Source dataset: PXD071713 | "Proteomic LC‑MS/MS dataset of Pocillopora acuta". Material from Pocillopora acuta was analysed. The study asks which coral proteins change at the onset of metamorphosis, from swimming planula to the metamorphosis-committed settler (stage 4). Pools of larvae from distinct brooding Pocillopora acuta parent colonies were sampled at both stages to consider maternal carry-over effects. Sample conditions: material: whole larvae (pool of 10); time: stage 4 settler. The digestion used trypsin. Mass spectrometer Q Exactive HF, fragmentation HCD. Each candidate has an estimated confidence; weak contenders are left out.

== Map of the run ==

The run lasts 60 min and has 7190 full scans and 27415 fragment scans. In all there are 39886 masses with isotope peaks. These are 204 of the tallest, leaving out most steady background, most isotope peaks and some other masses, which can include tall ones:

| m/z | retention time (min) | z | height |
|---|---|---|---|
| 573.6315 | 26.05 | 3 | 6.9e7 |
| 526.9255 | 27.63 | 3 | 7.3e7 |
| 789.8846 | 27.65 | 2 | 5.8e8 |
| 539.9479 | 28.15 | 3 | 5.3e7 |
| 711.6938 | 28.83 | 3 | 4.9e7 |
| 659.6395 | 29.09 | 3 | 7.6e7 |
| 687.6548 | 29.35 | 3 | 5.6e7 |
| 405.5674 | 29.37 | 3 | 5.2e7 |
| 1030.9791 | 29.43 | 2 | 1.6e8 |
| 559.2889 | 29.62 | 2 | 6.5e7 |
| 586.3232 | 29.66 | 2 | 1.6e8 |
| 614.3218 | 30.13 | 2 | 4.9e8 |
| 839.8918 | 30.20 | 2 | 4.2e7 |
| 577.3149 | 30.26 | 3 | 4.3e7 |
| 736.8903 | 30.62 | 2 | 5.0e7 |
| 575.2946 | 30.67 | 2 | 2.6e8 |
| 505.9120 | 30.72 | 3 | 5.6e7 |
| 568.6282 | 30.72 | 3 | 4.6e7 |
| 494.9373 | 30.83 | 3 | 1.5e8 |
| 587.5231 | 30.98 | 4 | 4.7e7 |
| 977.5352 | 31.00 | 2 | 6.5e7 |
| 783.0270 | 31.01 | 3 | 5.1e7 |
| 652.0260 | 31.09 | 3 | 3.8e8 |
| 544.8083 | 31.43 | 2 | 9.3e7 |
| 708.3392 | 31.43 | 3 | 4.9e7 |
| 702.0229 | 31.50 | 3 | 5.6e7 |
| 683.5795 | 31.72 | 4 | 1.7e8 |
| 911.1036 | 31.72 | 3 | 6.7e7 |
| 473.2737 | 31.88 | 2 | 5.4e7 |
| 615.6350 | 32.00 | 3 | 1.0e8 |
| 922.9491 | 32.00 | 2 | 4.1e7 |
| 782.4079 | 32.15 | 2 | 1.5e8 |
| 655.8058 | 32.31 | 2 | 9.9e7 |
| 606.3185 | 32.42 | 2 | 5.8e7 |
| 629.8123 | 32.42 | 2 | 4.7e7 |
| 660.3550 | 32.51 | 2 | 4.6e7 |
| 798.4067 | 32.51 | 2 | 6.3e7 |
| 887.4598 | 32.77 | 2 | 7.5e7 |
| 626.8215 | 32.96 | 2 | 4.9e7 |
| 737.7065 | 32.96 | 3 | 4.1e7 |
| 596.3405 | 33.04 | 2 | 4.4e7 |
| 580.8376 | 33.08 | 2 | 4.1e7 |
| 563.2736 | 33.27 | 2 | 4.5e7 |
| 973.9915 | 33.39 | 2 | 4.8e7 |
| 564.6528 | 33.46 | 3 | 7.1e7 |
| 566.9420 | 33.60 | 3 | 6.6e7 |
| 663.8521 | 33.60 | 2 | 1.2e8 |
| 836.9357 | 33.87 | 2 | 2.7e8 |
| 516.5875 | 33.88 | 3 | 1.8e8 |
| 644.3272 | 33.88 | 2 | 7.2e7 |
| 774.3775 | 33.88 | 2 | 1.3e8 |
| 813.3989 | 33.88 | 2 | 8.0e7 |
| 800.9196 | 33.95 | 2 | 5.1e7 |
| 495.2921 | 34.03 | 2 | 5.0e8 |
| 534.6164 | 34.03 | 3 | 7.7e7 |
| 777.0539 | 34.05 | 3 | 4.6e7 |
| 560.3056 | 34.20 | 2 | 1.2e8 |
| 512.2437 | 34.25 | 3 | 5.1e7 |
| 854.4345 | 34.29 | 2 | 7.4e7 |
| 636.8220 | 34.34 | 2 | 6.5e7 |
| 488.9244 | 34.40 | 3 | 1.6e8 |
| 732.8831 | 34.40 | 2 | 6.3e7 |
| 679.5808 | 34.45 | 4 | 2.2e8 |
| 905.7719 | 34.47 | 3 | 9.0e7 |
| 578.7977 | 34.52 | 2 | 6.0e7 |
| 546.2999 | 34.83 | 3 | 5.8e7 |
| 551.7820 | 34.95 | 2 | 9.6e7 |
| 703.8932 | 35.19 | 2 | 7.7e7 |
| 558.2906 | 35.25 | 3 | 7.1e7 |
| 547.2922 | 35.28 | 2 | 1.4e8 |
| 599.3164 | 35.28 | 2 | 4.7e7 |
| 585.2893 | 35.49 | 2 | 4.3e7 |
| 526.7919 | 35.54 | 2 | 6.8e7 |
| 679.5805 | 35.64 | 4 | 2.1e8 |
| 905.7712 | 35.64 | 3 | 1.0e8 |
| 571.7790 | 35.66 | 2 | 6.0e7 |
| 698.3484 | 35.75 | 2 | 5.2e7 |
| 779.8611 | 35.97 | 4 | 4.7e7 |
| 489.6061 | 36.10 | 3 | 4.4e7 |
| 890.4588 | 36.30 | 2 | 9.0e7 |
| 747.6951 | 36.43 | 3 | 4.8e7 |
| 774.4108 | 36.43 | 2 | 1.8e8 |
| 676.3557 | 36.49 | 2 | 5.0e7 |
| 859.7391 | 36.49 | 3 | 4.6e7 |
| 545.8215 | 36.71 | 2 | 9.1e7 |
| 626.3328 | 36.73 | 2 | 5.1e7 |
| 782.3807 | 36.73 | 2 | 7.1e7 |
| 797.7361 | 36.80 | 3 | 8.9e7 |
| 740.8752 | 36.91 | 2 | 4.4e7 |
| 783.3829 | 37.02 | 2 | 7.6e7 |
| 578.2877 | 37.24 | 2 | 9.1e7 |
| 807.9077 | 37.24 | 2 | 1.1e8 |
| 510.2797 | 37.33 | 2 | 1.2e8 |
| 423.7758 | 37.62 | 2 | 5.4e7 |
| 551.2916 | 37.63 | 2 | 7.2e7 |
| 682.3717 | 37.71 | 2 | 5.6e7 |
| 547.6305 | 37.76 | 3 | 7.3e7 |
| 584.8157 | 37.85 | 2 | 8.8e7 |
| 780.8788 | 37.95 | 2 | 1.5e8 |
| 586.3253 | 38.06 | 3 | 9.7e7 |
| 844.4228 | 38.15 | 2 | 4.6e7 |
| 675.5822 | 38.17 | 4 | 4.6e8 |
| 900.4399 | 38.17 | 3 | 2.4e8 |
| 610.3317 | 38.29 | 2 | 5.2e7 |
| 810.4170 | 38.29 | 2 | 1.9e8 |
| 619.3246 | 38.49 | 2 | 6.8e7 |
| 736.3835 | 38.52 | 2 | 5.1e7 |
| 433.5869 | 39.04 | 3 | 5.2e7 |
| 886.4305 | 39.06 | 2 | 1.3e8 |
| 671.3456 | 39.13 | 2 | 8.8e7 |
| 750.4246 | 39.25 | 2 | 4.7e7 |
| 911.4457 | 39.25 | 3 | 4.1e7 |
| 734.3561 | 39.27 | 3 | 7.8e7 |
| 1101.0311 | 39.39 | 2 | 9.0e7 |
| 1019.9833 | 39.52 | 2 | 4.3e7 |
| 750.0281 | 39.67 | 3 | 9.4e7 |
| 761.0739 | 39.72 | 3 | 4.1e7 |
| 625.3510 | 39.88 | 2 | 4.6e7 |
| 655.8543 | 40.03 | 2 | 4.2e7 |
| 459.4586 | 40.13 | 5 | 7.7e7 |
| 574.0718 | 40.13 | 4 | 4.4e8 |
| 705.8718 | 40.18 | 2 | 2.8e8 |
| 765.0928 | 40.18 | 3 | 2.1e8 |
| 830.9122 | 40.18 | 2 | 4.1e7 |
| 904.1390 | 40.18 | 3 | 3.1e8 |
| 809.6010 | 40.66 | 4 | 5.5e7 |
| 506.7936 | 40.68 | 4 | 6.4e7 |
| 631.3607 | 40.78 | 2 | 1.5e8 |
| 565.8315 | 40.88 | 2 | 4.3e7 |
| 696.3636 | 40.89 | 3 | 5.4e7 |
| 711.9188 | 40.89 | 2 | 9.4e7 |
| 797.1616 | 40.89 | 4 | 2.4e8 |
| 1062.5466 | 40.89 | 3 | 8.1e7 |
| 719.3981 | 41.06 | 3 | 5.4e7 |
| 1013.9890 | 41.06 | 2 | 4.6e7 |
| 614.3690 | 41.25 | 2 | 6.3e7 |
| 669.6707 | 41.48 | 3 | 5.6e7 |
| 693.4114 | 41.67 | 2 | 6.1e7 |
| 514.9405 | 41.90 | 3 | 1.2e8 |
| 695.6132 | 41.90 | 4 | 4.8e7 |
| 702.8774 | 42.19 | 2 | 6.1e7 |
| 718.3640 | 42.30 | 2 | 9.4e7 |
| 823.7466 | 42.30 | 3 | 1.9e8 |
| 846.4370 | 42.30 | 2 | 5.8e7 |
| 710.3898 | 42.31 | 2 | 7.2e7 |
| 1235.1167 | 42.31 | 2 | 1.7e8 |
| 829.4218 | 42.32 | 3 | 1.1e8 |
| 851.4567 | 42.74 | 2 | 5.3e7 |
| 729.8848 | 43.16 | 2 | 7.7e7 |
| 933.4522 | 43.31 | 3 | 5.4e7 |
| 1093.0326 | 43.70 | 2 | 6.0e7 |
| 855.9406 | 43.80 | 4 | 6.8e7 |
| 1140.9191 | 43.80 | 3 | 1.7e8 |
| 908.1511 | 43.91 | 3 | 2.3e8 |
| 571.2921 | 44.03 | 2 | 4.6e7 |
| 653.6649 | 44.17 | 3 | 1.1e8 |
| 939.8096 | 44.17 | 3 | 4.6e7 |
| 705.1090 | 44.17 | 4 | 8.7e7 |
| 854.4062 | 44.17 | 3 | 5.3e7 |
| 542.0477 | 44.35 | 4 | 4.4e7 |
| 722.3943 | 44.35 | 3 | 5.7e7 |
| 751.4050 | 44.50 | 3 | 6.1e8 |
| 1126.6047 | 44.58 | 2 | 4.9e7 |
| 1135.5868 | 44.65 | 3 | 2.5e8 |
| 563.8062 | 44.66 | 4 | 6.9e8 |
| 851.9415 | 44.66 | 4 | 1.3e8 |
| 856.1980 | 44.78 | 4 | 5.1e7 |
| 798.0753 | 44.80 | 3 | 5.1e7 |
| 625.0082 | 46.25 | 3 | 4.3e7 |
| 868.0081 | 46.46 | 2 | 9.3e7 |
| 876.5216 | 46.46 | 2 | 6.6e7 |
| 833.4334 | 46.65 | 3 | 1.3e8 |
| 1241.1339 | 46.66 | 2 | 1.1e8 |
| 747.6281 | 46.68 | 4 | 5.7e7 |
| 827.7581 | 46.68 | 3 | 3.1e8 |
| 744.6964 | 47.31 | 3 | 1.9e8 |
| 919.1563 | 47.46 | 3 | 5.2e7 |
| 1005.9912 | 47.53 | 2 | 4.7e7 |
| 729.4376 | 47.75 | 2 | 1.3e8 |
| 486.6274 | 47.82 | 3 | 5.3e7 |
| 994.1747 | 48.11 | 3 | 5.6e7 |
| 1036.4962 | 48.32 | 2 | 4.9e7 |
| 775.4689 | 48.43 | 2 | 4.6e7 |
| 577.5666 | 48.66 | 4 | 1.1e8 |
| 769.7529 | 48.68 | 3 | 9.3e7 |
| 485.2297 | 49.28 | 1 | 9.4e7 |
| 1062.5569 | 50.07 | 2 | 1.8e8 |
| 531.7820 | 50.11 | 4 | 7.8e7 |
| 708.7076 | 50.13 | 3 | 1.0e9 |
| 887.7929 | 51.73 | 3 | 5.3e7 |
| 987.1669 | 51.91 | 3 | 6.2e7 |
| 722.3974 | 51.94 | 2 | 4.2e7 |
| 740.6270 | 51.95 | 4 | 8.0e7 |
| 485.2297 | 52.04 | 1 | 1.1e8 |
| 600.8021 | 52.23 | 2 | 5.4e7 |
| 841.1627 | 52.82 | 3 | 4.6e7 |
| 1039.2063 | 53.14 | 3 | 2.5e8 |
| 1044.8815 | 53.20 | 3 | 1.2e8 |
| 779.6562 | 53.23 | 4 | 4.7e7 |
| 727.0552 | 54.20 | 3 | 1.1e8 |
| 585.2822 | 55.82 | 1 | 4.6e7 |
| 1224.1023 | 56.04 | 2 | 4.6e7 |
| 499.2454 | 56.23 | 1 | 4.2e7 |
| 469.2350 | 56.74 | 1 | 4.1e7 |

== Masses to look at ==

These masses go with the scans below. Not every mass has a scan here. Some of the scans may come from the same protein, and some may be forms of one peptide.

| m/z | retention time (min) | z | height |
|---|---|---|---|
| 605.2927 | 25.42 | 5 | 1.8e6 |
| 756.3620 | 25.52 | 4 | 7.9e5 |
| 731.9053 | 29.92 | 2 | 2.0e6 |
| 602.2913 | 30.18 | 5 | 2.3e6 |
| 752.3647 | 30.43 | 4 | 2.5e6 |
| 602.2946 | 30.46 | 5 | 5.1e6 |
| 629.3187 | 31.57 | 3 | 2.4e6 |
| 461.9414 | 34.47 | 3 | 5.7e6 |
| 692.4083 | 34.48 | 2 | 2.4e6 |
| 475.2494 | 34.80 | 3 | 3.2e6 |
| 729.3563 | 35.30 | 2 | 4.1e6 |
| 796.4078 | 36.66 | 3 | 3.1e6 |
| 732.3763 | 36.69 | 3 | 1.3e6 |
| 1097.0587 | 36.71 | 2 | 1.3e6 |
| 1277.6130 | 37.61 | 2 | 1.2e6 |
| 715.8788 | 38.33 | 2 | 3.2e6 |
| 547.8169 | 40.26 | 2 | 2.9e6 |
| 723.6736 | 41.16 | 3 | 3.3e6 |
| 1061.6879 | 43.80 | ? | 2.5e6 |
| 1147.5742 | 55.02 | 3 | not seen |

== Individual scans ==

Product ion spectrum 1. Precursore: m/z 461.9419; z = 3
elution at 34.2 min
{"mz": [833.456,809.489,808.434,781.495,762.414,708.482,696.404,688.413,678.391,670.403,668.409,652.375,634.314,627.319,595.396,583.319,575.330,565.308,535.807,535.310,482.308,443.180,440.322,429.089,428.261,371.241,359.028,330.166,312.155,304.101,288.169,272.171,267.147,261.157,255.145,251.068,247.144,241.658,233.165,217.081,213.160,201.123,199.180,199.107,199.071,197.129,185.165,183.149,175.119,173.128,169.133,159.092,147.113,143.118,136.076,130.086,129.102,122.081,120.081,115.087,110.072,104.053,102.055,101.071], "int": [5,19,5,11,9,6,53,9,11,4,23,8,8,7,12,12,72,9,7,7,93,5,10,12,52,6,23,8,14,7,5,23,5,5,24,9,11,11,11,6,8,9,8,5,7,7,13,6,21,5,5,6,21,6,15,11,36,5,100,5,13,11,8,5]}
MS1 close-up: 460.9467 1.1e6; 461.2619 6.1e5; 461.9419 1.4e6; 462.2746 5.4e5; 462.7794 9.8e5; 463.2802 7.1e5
Suggested sequence: EVRPTLIFGVPR (0.99)
Source protein: long-chain-fatty-acid--CoA ligase (pdam_00000027, A0A3M6UX22, Pocillopora damicornis)
Identified fragments:
a1	102.06
immonium F	120.08
int VP-28	169.13
y1	175.12
int VP	197.13
int PT	199.11
a2	201.12
y2-17	255.15
y2	272.17
y5^2	288.17
y3	371.24
y4	428.26
b5-18	565.31
y5	575.33
b5	583.32
a6	668.41
b6-18	678.39
y6	688.41
b6	696.40
a7	781.50
b7	809.49

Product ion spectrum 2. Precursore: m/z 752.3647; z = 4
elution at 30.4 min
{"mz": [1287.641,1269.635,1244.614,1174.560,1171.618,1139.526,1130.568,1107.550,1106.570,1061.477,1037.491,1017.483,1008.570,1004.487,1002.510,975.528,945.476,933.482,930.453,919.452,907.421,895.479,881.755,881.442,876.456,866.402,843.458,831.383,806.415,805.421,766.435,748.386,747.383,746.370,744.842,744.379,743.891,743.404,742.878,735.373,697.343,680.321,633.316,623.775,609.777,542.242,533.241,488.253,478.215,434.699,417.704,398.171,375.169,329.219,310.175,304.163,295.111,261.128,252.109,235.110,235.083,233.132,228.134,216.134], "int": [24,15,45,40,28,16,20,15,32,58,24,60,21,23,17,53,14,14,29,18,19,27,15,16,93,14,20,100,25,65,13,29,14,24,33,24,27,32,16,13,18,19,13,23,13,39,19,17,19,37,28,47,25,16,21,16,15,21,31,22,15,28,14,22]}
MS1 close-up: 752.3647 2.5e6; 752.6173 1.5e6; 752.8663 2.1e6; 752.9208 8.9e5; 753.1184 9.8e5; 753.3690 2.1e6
Suggested sequence: NHIFGQHVANFMTELKEQDEEAYKK (0.90)
Source protein: Large ribosomal subunit protein uL18 (pdam_00022189, A0A3M6UZY0, Pocillopora damicornis)
Identified fragments:
b2-17	235.08
b2	252.11
b7^2	417.70
b11^2	633.32
b6-17	680.32
b6	697.34
y12-18^2	746.37
b8	933.48
b9	1004.49
y17^2	1037.49
y9	1139.53
Probably co-isolated: YAYMVAGGPQTFAK (2+), giving b2 235.11, b3 398.17, y8 805.42, y9 876.46, y10 975.53, y11 1106.57, y12 1269.64

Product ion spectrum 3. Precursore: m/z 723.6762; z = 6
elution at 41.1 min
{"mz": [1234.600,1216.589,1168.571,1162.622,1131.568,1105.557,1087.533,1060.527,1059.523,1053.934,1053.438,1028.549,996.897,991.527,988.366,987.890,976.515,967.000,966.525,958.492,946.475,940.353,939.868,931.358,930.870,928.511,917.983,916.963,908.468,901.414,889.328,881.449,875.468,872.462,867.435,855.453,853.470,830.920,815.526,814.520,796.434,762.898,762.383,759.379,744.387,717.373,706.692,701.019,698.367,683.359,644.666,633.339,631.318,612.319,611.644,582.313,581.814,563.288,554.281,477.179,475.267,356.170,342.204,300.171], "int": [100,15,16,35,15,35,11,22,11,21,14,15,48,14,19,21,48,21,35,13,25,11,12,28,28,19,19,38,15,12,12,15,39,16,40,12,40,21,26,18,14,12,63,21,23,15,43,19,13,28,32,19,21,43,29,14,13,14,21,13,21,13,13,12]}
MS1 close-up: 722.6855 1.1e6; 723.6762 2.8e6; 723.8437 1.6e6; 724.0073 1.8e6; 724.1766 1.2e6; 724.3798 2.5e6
Suggested sequence: AHFDEDETFTHDTSSGTNLLWVATHEFGHSLGLAHSNVR at M+1 (0.90)
Source protein: Peptidase metallopeptidase domain-containing protein (pdam_00016088, A0A3M6TPP5, Pocillopora damicornis)
Identified fragments:
b3	356.17
y4	475.27
y15^3	554.28
y17^3	611.64
y5	612.32
y18^3	644.67
y6	683.36
y19^3	706.69
y20^3	744.39
y14^2	762.38
y7	796.43
y15^2	830.92
y8	853.47
y16^2	881.45
y17^2	916.96
b17-18^2	930.87
b17^2	939.87
b18-18^2	987.89
b18^2	996.90
b19^2	1053.44
b19^2 isotope	1053.93
y19^2	1059.52

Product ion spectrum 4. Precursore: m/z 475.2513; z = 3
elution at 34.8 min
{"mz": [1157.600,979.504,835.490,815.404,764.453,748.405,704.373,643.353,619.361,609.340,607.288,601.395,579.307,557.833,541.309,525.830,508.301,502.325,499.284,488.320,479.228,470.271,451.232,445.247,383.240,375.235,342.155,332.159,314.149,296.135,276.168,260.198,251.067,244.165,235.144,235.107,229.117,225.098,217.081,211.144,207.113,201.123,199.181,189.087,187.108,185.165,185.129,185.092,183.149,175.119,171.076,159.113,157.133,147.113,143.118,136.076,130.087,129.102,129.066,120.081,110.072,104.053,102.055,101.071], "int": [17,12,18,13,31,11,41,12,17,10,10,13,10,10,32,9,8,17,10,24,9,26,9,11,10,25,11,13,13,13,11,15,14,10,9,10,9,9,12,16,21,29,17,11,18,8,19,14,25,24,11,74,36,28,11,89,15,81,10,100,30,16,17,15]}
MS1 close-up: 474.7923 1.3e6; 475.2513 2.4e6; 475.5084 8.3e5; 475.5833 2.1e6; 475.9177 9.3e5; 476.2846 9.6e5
Suggested sequence: LPSFFQYASHVK (0.99)
Source protein: Mitochondrial carrier (PMEA_00034852, A0AAU9W8B4, Pocillopora meandrina)
Identified fragments:
immonium Q	101.07
immonium H	110.07
immonium F	120.08
y1-18	129.10
y1-17	130.09
immonium Y	136.08
y1	147.11
a2	183.15
b2	211.14
int ASH	296.14
int PSF-18	314.15
int PSF	332.16
y3	383.24
b4	445.25
y4	470.27
int PSFF	479.23
y5	541.31
int PSFFQ	607.29
y6	704.37
y7-17	815.40
y8	979.50
Probably co-isolated: MTTLASAEMIVTR (3+), giving y1 175.12, y2 276.17, y3 375.24, y4 488.32, y5 619.36, y6 748.41

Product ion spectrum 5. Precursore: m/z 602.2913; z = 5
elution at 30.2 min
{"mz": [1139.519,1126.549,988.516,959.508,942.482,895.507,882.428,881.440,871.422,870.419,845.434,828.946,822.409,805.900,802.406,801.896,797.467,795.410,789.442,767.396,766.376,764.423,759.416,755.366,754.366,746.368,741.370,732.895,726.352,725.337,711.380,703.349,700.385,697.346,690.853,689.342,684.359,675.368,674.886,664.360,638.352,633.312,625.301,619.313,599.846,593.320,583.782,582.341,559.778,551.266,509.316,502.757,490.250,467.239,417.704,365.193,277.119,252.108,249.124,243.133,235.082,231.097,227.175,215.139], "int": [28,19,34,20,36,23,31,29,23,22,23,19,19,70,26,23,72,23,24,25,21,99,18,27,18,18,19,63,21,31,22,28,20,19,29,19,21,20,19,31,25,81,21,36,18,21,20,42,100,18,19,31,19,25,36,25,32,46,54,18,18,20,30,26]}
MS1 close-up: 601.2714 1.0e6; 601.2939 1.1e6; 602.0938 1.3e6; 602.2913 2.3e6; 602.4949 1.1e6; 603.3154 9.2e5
Suggested sequence: NHIFGQHVANFMTELKEQDEEAYKK at M+1 (0.99)
Source protein: Large ribosomal subunit protein uL18 (pdam_00022189, A0A3M6UZY0, Pocillopora damicornis)
Identified fragments:
b2-17	235.08
b2	252.11
b3	365.19
b7^2	417.70
b8^2	467.24
b9^2	502.76
y4	509.32
b5-18	551.27
b10^2	559.78
y10-18^2	625.30
b11^2	633.31
y5	638.35
y11^2	690.85
b6	697.35
y12-18^2	746.37
y12^2	755.37
y6	767.40
y13^2	805.90
b15^2	870.42
y14^2	871.42
y7	882.43
y9	1139.52

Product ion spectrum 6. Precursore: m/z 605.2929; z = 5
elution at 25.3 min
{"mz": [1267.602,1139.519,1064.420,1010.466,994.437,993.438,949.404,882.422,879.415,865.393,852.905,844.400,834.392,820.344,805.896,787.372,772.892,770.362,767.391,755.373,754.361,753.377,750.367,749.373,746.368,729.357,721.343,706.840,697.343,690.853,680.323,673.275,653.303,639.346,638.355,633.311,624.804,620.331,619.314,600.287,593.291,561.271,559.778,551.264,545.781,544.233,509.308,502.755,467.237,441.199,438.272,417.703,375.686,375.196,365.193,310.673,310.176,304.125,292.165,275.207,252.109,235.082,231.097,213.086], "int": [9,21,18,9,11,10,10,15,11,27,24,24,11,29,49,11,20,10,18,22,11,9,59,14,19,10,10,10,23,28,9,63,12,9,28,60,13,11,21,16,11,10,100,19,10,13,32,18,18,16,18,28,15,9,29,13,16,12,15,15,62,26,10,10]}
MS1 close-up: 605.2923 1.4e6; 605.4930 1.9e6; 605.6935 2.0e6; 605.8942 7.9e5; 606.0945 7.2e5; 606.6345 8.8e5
Compared with scan 2, this peptide measures about 16.00 Da heavier. Shared peaks include scan 2's b2, b6, b7^2, b11^2 and y9.
Suggested sequence: NHIFGQHVANFM(+15.99)TELKEQDEEAYKK (0.99)
Source protein: Large ribosomal subunit protein uL18 (pdam_00022189, A0A3M6UZY0, Pocillopora damicornis)
Identified fragments:
int TE-18	213.09
int TE	231.10
b2-17	235.08
b2	252.11
y2	275.21
int YK	292.17
y5-18^2	310.67
b3	365.19
y6-18^2	375.20
y6-17^2	375.69
b7^2	417.70
y3	438.27
b8^2	467.24
b9^2	502.76
y4	509.31
b10^2	559.78
b11-17^2	624.80
b11^2	633.31
y5	638.36
y11^2	690.85
b6	697.34
y12-18^2	746.37
y6-18	749.37
y6-17	750.37
y12^2	755.37
y6	767.39
y13^2	805.90
b7	834.39
y7-17	865.39
y14^2	879.42
y7	882.42
y9	1139.52
y10	1267.60

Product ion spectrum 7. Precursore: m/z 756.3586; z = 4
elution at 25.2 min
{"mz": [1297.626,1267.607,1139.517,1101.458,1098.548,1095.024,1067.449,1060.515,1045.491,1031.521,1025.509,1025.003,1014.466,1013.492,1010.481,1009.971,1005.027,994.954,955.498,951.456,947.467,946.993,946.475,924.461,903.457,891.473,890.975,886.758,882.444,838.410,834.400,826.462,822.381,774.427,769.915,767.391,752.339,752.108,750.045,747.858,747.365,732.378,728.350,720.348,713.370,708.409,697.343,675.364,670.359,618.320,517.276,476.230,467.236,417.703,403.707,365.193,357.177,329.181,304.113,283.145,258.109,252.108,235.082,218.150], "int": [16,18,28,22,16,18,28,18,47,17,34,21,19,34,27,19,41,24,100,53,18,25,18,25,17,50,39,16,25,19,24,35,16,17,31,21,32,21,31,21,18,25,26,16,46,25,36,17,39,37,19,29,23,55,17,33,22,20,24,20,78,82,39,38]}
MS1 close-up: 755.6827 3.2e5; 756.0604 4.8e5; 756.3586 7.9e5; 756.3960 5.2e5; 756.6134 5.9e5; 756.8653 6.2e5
Same neutral mass as scan 6, in a different charge state and at about the same time. Shared peaks include that scan's b3, b6, b7, b7^2, b8^2, y6, y9 and y10.
Suggested sequence: NHIFGQHVANFM(+15.99)TELKEQDEEAYKK (0.90)
Source protein: Large ribosomal subunit protein uL18 (pdam_00022189, A0A3M6UZY0, Pocillopora damicornis)
Identified fragments:
b2-17	235.08
b2	252.11
b3	365.19
b7^2	417.70
b8^2	467.24
b6	697.34
precursor-17^4	752.11
y6	767.39
b7	834.40
y22^3	886.76
y16^2	1009.97
y8	1010.48
y17-64^2	1013.49
y17^2	1045.49
y18^2	1095.02
y9	1139.52
y10	1267.61
Probably co-isolated: AGEVEELIKEHEQVKAEEAK (3+), giving y2 218.15, b3 258.11, b4 357.18, y6 675.36, b7 728.35

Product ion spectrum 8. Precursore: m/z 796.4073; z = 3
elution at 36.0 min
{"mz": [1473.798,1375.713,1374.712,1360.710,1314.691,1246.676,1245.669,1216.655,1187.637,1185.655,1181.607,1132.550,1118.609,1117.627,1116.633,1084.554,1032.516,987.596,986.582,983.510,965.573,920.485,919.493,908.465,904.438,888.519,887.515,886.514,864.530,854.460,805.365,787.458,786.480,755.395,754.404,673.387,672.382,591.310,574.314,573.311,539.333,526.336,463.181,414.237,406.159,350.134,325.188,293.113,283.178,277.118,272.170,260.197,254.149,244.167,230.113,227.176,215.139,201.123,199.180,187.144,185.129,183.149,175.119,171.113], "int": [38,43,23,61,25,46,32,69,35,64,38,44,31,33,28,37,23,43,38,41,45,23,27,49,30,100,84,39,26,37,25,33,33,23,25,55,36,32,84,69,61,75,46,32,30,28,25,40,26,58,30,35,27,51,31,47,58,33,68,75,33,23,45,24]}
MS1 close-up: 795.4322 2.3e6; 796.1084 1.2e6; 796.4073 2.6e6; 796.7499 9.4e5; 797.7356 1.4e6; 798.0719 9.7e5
Suggested sequence: LLMQVGHEPISPTESTTFLGTK at M+1 (0.90)
Source protein: Mitochondrial carrier (PMEA_00034852, A0AAU9W8B4, Pocillopora meandrina)
Identified fragments:
a2	199.18
y4-17^2	201.12
b2	227.18
y6-17^2	325.19
y11^2	591.31
y8	854.46
b8	908.47
y9	983.51
b19-18^2	1032.52
y10	1084.55
b10	1118.61
y11	1181.61
b11-18	1187.64

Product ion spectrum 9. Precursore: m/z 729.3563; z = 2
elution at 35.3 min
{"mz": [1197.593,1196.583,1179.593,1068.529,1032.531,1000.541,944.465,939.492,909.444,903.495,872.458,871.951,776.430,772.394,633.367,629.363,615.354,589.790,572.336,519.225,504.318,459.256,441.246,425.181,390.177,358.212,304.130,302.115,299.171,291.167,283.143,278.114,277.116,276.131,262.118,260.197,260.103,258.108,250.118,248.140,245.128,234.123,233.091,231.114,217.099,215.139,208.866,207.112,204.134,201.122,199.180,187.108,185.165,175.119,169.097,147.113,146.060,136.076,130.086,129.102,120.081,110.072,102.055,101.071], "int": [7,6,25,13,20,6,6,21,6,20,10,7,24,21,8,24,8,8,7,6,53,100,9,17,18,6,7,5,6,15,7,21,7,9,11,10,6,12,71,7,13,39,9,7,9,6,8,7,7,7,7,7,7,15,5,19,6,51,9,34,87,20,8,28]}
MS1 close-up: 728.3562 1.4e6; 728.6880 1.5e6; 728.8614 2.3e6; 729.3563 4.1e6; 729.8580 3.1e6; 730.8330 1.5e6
Suggested sequence: NFQEYFGLPASGK (0.99)
Source protein: Peptidase metallopeptidase domain-containing protein (pdam_00016088, A0A3M6TPP5, Pocillopora damicornis)
Identified fragments:
immonium Q	101.07
immonium E	102.06
immonium F	120.08
y1-18	129.10
y1-17	130.09
immonium Y	136.08
y1	147.11
int PA	169.10
y2-17	187.11
y2	204.13
a2	234.12
int QE	258.11
b2	262.12
y3	291.17
b3	390.18
y5-18	441.25
y5	459.26
b4	519.23
y6	572.34
y11-18^2	589.79
y7	629.36
y8	776.43
y9	939.49
y10	1068.53
y11	1196.58
y11 isotope	1197.59
Probably co-isolated: NYFEGNVEPFIK (2+), giving y2 260.20, b2 278.11, b3 425.18, y4 504.32, y8 903.50, y9 1032.53

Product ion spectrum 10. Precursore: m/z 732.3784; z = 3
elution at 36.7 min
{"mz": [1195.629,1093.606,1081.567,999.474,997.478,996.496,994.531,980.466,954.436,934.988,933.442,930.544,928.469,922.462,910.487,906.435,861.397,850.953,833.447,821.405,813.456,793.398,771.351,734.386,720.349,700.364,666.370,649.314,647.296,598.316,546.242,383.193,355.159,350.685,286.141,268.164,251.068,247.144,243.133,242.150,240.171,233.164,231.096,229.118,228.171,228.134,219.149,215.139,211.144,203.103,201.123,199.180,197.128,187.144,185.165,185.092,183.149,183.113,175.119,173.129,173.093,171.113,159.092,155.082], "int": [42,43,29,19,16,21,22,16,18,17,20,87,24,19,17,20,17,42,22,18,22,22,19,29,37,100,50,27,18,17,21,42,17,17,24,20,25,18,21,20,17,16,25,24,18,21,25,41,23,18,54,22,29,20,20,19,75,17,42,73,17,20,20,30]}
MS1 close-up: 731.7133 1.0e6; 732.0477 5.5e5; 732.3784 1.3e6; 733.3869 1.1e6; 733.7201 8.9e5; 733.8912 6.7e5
Suggested sequence: TELTYYVQPGLDLPAEQQK at M+2 (0.80)
Source protein: Peptidase metallopeptidase domain-containing protein (pdam_00016088, A0A3M6TPP5, Pocillopora damicornis), if the peptide is right
Identified fragments:
a2	203.10
b2	231.10
y6^2	350.69
y11^2	598.32
y6	700.36
b6	771.35
y7	813.46
y8	928.47
b8-18	980.47
y11	1195.63

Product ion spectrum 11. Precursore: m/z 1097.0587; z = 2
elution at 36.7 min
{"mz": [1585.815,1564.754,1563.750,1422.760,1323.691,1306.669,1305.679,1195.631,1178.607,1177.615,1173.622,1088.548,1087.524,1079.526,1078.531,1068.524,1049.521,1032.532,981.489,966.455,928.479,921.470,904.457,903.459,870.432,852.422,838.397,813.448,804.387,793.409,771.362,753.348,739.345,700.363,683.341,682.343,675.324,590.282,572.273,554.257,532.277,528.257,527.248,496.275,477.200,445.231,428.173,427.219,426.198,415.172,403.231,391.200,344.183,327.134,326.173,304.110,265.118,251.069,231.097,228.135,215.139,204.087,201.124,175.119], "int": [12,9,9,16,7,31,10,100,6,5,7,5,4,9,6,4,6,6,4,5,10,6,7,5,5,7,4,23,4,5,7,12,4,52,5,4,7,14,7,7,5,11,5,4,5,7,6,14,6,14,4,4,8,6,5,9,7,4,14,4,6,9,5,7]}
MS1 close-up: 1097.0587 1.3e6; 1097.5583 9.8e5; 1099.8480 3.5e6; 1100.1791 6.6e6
Suggested sequence: TELTYYVQPGLDLPAEQQK (0.99)
Source protein: Peptidase metallopeptidase domain-containing protein (pdam_00016088, A0A3M6TPP5, Pocillopora damicornis)
Identified fragments:
int LT	215.14
int VQ	228.14
b2	231.10
int TY	265.12
b3-18	326.17
int YY	327.13
b3	344.18
int YVQ	391.20
y3	403.23
int PAEQ	426.20
b4-18	427.22
b4	445.23
int PGLDL	496.28
int TYYV	527.25
y4	532.28
int PAEQQ	554.26
b5-18	590.28
y6-18	682.34
y6-17	683.34
y6	700.36
b6-18	753.35
b6	771.36
y14^2	793.41
y7	813.45
b7-18	852.42
b7	870.43
y8	928.48
precursor-17^2	1088.55
y11-18	1177.62
y11-17	1178.61
y11	1195.63
y12-18	1305.68
y12-17	1306.67
y12	1323.69
y13	1422.76
y14	1585.82

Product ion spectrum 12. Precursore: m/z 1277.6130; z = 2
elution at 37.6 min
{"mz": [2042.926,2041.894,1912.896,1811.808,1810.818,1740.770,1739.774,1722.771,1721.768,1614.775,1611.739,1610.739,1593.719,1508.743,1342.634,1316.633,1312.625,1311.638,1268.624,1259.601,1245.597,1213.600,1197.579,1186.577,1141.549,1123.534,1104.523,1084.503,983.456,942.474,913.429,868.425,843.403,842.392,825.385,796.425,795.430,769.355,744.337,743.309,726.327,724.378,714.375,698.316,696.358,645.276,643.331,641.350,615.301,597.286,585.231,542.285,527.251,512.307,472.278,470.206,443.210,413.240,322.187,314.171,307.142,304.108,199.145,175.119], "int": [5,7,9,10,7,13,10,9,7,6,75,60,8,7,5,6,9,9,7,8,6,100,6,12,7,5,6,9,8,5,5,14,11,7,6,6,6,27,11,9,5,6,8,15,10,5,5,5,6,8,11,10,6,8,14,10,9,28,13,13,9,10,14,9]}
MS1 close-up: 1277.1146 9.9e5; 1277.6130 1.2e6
Suggested sequence: VVVDVETAEPSDNLTDVALDYC(+57.02)K at M+2 (0.95)
Source protein: long-chain-fatty-acid--CoA ligase (pdam_00000027, A0A3M6UX22, Pocillopora damicornis)
Identified fragments:
b2	199.15
y2	307.14
int VVD	314.17
b4	413.24
y3	470.21
b5	512.31
y4	585.23
b6	641.35
y5	698.32
b7-18	724.38
y6	769.36
b8-18	795.43
y7	868.43
b9	942.47
y8	983.46
y9	1084.50
y10	1197.58
y11	1311.64
y14-17	1593.72
y14	1610.74
y14 isotope	1611.74
y15-18	1721.77
y15-17	1722.77
y15	1739.77
y15 isotope	1740.77
y16	1810.82
y16 isotope	1811.81

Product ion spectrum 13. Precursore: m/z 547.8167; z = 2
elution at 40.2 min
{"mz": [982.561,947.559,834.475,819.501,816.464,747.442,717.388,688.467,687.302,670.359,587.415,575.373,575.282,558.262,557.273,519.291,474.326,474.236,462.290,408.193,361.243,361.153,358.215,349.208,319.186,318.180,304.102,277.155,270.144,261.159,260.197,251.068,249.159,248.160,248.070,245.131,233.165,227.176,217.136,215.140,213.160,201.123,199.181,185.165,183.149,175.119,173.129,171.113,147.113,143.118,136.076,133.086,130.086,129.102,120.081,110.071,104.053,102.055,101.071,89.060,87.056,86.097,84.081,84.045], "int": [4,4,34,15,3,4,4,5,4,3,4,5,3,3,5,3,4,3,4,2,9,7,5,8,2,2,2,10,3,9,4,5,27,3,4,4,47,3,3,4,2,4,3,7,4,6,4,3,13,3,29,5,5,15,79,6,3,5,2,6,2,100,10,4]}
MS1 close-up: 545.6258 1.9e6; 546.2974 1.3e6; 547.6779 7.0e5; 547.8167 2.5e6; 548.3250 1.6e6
Suggested sequence: FLSC(+57.02)LLTLK (0.99)
Source protein: long-chain-fatty-acid--CoA ligase (pdam_00000027, A0A3M6UX22, Pocillopora damicornis)
Identified fragments:
immonium K-17	84.08
immonium L/I	86.10
immonium F	120.08
y1-18	129.10
y1-17	130.09
y1	147.11
int LS-28	173.13
int LL-28	199.18
int LS	201.12
int LT	215.14
int LL	227.18
a2	233.17
int SC(+57.02)	248.07
y2	260.20
b2	261.16
int LSC(+57.02)	361.15
y3	361.24
int LSC(+57.02)L	474.24
y4	474.33
y5	587.42
y6	747.44
y7-18	816.46
y7	834.48
y8	947.56
Probably co-isolated: LYMLLITTK (2+), giving y2 248.16, b2 277.16, y3 349.21, b3 408.19, y4 462.29, y5 575.37, y7 819.50, y8 982.56

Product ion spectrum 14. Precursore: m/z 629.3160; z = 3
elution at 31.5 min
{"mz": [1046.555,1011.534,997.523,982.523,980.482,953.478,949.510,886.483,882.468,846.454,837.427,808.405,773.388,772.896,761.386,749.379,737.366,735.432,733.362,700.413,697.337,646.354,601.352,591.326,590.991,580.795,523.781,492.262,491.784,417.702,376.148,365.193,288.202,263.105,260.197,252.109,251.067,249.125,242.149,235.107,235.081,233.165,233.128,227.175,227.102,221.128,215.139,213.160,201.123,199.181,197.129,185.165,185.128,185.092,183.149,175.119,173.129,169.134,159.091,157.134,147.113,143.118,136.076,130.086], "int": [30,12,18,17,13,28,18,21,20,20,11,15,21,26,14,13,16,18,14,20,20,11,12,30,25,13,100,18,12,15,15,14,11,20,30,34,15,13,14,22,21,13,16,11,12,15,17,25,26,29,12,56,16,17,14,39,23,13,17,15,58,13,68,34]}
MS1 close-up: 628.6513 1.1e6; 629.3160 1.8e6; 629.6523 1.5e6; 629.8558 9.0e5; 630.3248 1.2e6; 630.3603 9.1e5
Compared with scan 2, this peptide measures about 1120.50 Da lighter. Recurring here: scan 2's b2, b6 and b7^2.
Suggested sequence: NHIFGQHVANFMTELK (0.90)
Source protein: Large ribosomal subunit protein uL18 (pdam_00022189, A0A3M6UZY0, Pocillopora damicornis)
Identified fragments:
y1-17	130.09
y1	147.11
b2-17	235.08
b2	252.11
y2	260.20
b3	365.19
b7^2	417.70
b6	697.34
y13^2	761.39
y8	953.48

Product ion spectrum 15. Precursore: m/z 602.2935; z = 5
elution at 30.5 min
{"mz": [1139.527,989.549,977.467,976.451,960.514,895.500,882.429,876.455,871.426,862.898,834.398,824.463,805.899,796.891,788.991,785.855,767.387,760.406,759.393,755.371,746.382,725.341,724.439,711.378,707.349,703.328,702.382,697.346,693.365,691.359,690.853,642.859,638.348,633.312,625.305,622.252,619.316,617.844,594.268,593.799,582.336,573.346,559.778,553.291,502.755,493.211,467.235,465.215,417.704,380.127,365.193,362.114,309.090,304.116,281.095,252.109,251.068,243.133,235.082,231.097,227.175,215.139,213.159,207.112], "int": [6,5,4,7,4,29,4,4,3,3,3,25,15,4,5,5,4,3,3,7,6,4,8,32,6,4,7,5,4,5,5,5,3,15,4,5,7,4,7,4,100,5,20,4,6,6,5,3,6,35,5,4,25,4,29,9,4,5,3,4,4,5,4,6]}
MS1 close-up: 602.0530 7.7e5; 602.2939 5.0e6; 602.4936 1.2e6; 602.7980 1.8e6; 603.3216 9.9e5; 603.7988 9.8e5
Suggested sequence: NHIFGQHVANFMTELKEQDEEAYKK at M+1 (0.99)
Source protein: Large ribosomal subunit protein uL18 (pdam_00022189, A0A3M6UZY0, Pocillopora damicornis)
Identified fragments:
b2-17	235.08
b2	252.11
b3	365.19
b7^2	417.70
b8^2	467.24
b9^2	502.76
b10^2	559.78
y10-18^2	625.31
b11^2	633.31
y5	638.35
y11^2	690.85
y11^2 isotope	691.36
b6	697.35
y12-18^2	746.38
y12^2	755.37
y6	767.39
y13-18^2	796.89
y13^2	805.90
b7	834.40
y14-17^2	862.90
y14^2	871.43
y7	882.43
y9	1139.53

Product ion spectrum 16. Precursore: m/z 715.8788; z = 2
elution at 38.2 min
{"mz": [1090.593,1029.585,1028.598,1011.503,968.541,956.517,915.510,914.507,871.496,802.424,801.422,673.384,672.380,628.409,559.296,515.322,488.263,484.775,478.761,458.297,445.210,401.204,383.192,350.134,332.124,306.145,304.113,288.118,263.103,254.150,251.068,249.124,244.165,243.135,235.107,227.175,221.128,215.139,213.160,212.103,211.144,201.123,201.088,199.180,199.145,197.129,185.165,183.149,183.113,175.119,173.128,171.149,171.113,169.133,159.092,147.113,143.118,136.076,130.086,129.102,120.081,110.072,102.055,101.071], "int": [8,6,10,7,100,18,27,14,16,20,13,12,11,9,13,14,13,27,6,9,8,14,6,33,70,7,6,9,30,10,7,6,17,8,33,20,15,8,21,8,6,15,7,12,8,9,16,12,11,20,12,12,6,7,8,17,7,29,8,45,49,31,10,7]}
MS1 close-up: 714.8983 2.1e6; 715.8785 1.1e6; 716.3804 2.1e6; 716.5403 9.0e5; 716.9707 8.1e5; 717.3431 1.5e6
Suggested sequence: DFSLPGGELGPTLK (0.99)
Source protein: long-chain-fatty-acid--CoA ligase (pdam_00000027, A0A3M6UX22, Pocillopora damicornis)
Identified fragments:
immonium E	102.06
immonium F	120.08
y1-18	129.10
y1-17	130.09
int LG-28	143.12
y1	147.11
int LG	171.11
int SL-28	173.13
int SL-18	183.11
int LP-28	183.15
int TL-18	197.13
int SL	201.12
int LP	211.14
int PGG	212.10
int TL	215.14
a2	235.11
int EL	243.14
b2	263.10
b3-18	332.12
b3	350.13
b4-18	445.21
y4	458.30
y10^2	484.78
y5	515.32
y6	628.41
y9	871.50
y10	968.54

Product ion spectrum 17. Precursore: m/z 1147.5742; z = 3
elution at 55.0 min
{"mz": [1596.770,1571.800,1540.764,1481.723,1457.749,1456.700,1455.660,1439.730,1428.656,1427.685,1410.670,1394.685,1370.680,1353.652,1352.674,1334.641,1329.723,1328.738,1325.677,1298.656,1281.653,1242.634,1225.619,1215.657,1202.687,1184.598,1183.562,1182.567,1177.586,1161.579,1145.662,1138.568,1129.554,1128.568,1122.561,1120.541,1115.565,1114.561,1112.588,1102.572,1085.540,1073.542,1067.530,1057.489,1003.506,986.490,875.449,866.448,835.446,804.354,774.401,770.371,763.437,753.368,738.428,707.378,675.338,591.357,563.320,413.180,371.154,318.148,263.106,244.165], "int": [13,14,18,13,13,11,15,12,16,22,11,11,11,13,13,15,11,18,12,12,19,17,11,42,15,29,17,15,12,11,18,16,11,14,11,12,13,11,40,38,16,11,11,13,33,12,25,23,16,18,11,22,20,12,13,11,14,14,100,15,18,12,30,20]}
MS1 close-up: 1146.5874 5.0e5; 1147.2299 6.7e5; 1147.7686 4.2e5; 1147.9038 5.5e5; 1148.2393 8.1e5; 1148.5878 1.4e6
Suggested sequence: YFQSINIPLFELYGM(+15.99)SESTGPATISIPGYVK at M+2 (0.55)
Source protein: long-chain-fatty-acid--CoA ligase (pdam_00000027, A0A3M6UX22, Pocillopora damicornis), if the peptide is right
Identified fragments:
y5	563.32
b6	753.37
y7	763.44
b7	866.45
y11	1145.66
y12	1202.69
b11	1352.67

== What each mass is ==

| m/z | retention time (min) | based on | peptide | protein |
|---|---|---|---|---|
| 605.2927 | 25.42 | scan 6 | NHIFGQHVANFM(+15.99)TELKEQDEEAYKK | Large ribosomal subunit protein uL18 (A0A3M6UZY0) |
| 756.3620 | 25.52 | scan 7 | NHIFGQHVANFM(+15.99)TELKEQDEEAYKK | Large ribosomal subunit protein uL18 (A0A3M6UZY0) |
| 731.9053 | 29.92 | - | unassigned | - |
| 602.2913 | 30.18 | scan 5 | NHIFGQHVANFMTELKEQDEEAYKK at M+1 | Large ribosomal subunit protein uL18 (A0A3M6UZY0) |
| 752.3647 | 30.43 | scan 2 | NHIFGQHVANFMTELKEQDEEAYKK | Large ribosomal subunit protein uL18 (A0A3M6UZY0) |
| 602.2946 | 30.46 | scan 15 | NHIFGQHVANFMTELKEQDEEAYKK at M+1 | Large ribosomal subunit protein uL18 (A0A3M6UZY0) |
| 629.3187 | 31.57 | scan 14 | NHIFGQHVANFMTELK | Large ribosomal subunit protein uL18 (A0A3M6UZY0) |
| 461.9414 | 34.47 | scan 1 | EVRPTLIFGVPR | long-chain-fatty-acid--CoA ligase (A0A3M6UX22) |
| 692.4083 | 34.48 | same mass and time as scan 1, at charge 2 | EVRPTLIFGVPR | long-chain-fatty-acid--CoA ligase (A0A3M6UX22) |
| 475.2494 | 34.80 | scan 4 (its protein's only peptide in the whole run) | LPSFFQYASHVK | Mitochondrial carrier (A0AAU9W8B4) (rests on one peptide) |
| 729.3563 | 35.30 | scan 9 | NFQEYFGLPASGK | Peptidase metallopeptidase domain-containing protein (A0A3M6TPP5) |
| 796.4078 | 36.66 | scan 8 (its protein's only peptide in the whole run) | LLMQVGHEPISPTESTTFLGTK at M+1 | Mitochondrial carrier (A0AAU9W8B4) (rests on one peptide) |
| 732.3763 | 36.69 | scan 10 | TELTYYVQPGLDLPAEQQK at M+2 (uncertain) | Peptidase metallopeptidase domain-containing protein (A0A3M6TPP5), if the peptide is right |
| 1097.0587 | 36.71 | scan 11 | TELTYYVQPGLDLPAEQQK | Peptidase metallopeptidase domain-containing protein (A0A3M6TPP5) |
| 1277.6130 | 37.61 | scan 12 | VVVDVETAEPSDNLTDVALDYC(+57.02)K at M+2 | long-chain-fatty-acid--CoA ligase (A0A3M6UX22) |
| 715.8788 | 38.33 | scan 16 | DFSLPGGELGPTLK | long-chain-fatty-acid--CoA ligase (A0A3M6UX22) |
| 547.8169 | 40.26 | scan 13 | FLSC(+57.02)LLTLK | long-chain-fatty-acid--CoA ligase (A0A3M6UX22) |
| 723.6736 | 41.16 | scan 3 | AHFDEDETFTHDTSSGTNLLWVATHEFGHSLGLAHSNVR at M+1 | Peptidase metallopeptidase domain-containing protein (A0A3M6TPP5) |
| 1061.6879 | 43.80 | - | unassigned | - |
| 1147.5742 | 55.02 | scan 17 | YFQSINIPLFELYGM(+15.99)SESTGPATISIPGYVK at M+2 (uncertain) | long-chain-fatty-acid--CoA ligase (A0A3M6UX22), if the peptide is right |

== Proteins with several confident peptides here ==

- Scans 1, 12, 13 and 16: 4 peptides of long-chain-fatty-acid--CoA ligase (pdam_00000027, A0A3M6UX22, Pocillopora damicornis). These scans cover residues 386-397, 614-645 and 696-709 of its 730 residues. Scan 17 may belong here too.
- Scans 2, 5, 6, 7, 14 and 15: 2 peptides of Large ribosomal subunit protein uL18 (pdam_00022189, A0A3M6UZY0, Pocillopora damicornis). These scans cover residues 197-221 of its 302 residues.
- Scans 3, 9 and 11: 3 peptides of Peptidase metallopeptidase domain-containing protein (pdam_00016088, A0A3M6TPP5, Pocillopora damicornis). These scans cover residues 50-62, 99-117 and 509-547 of its 641 residues. Scan 10 may belong here too.
- Scans 4 and 8: 2 peptides of Mitochondrial carrier (PMEA_00034852, A0AAU9W8B4, Pocillopora meandrina). These scans cover residues 46-67 and 71-82 of its 315 residues.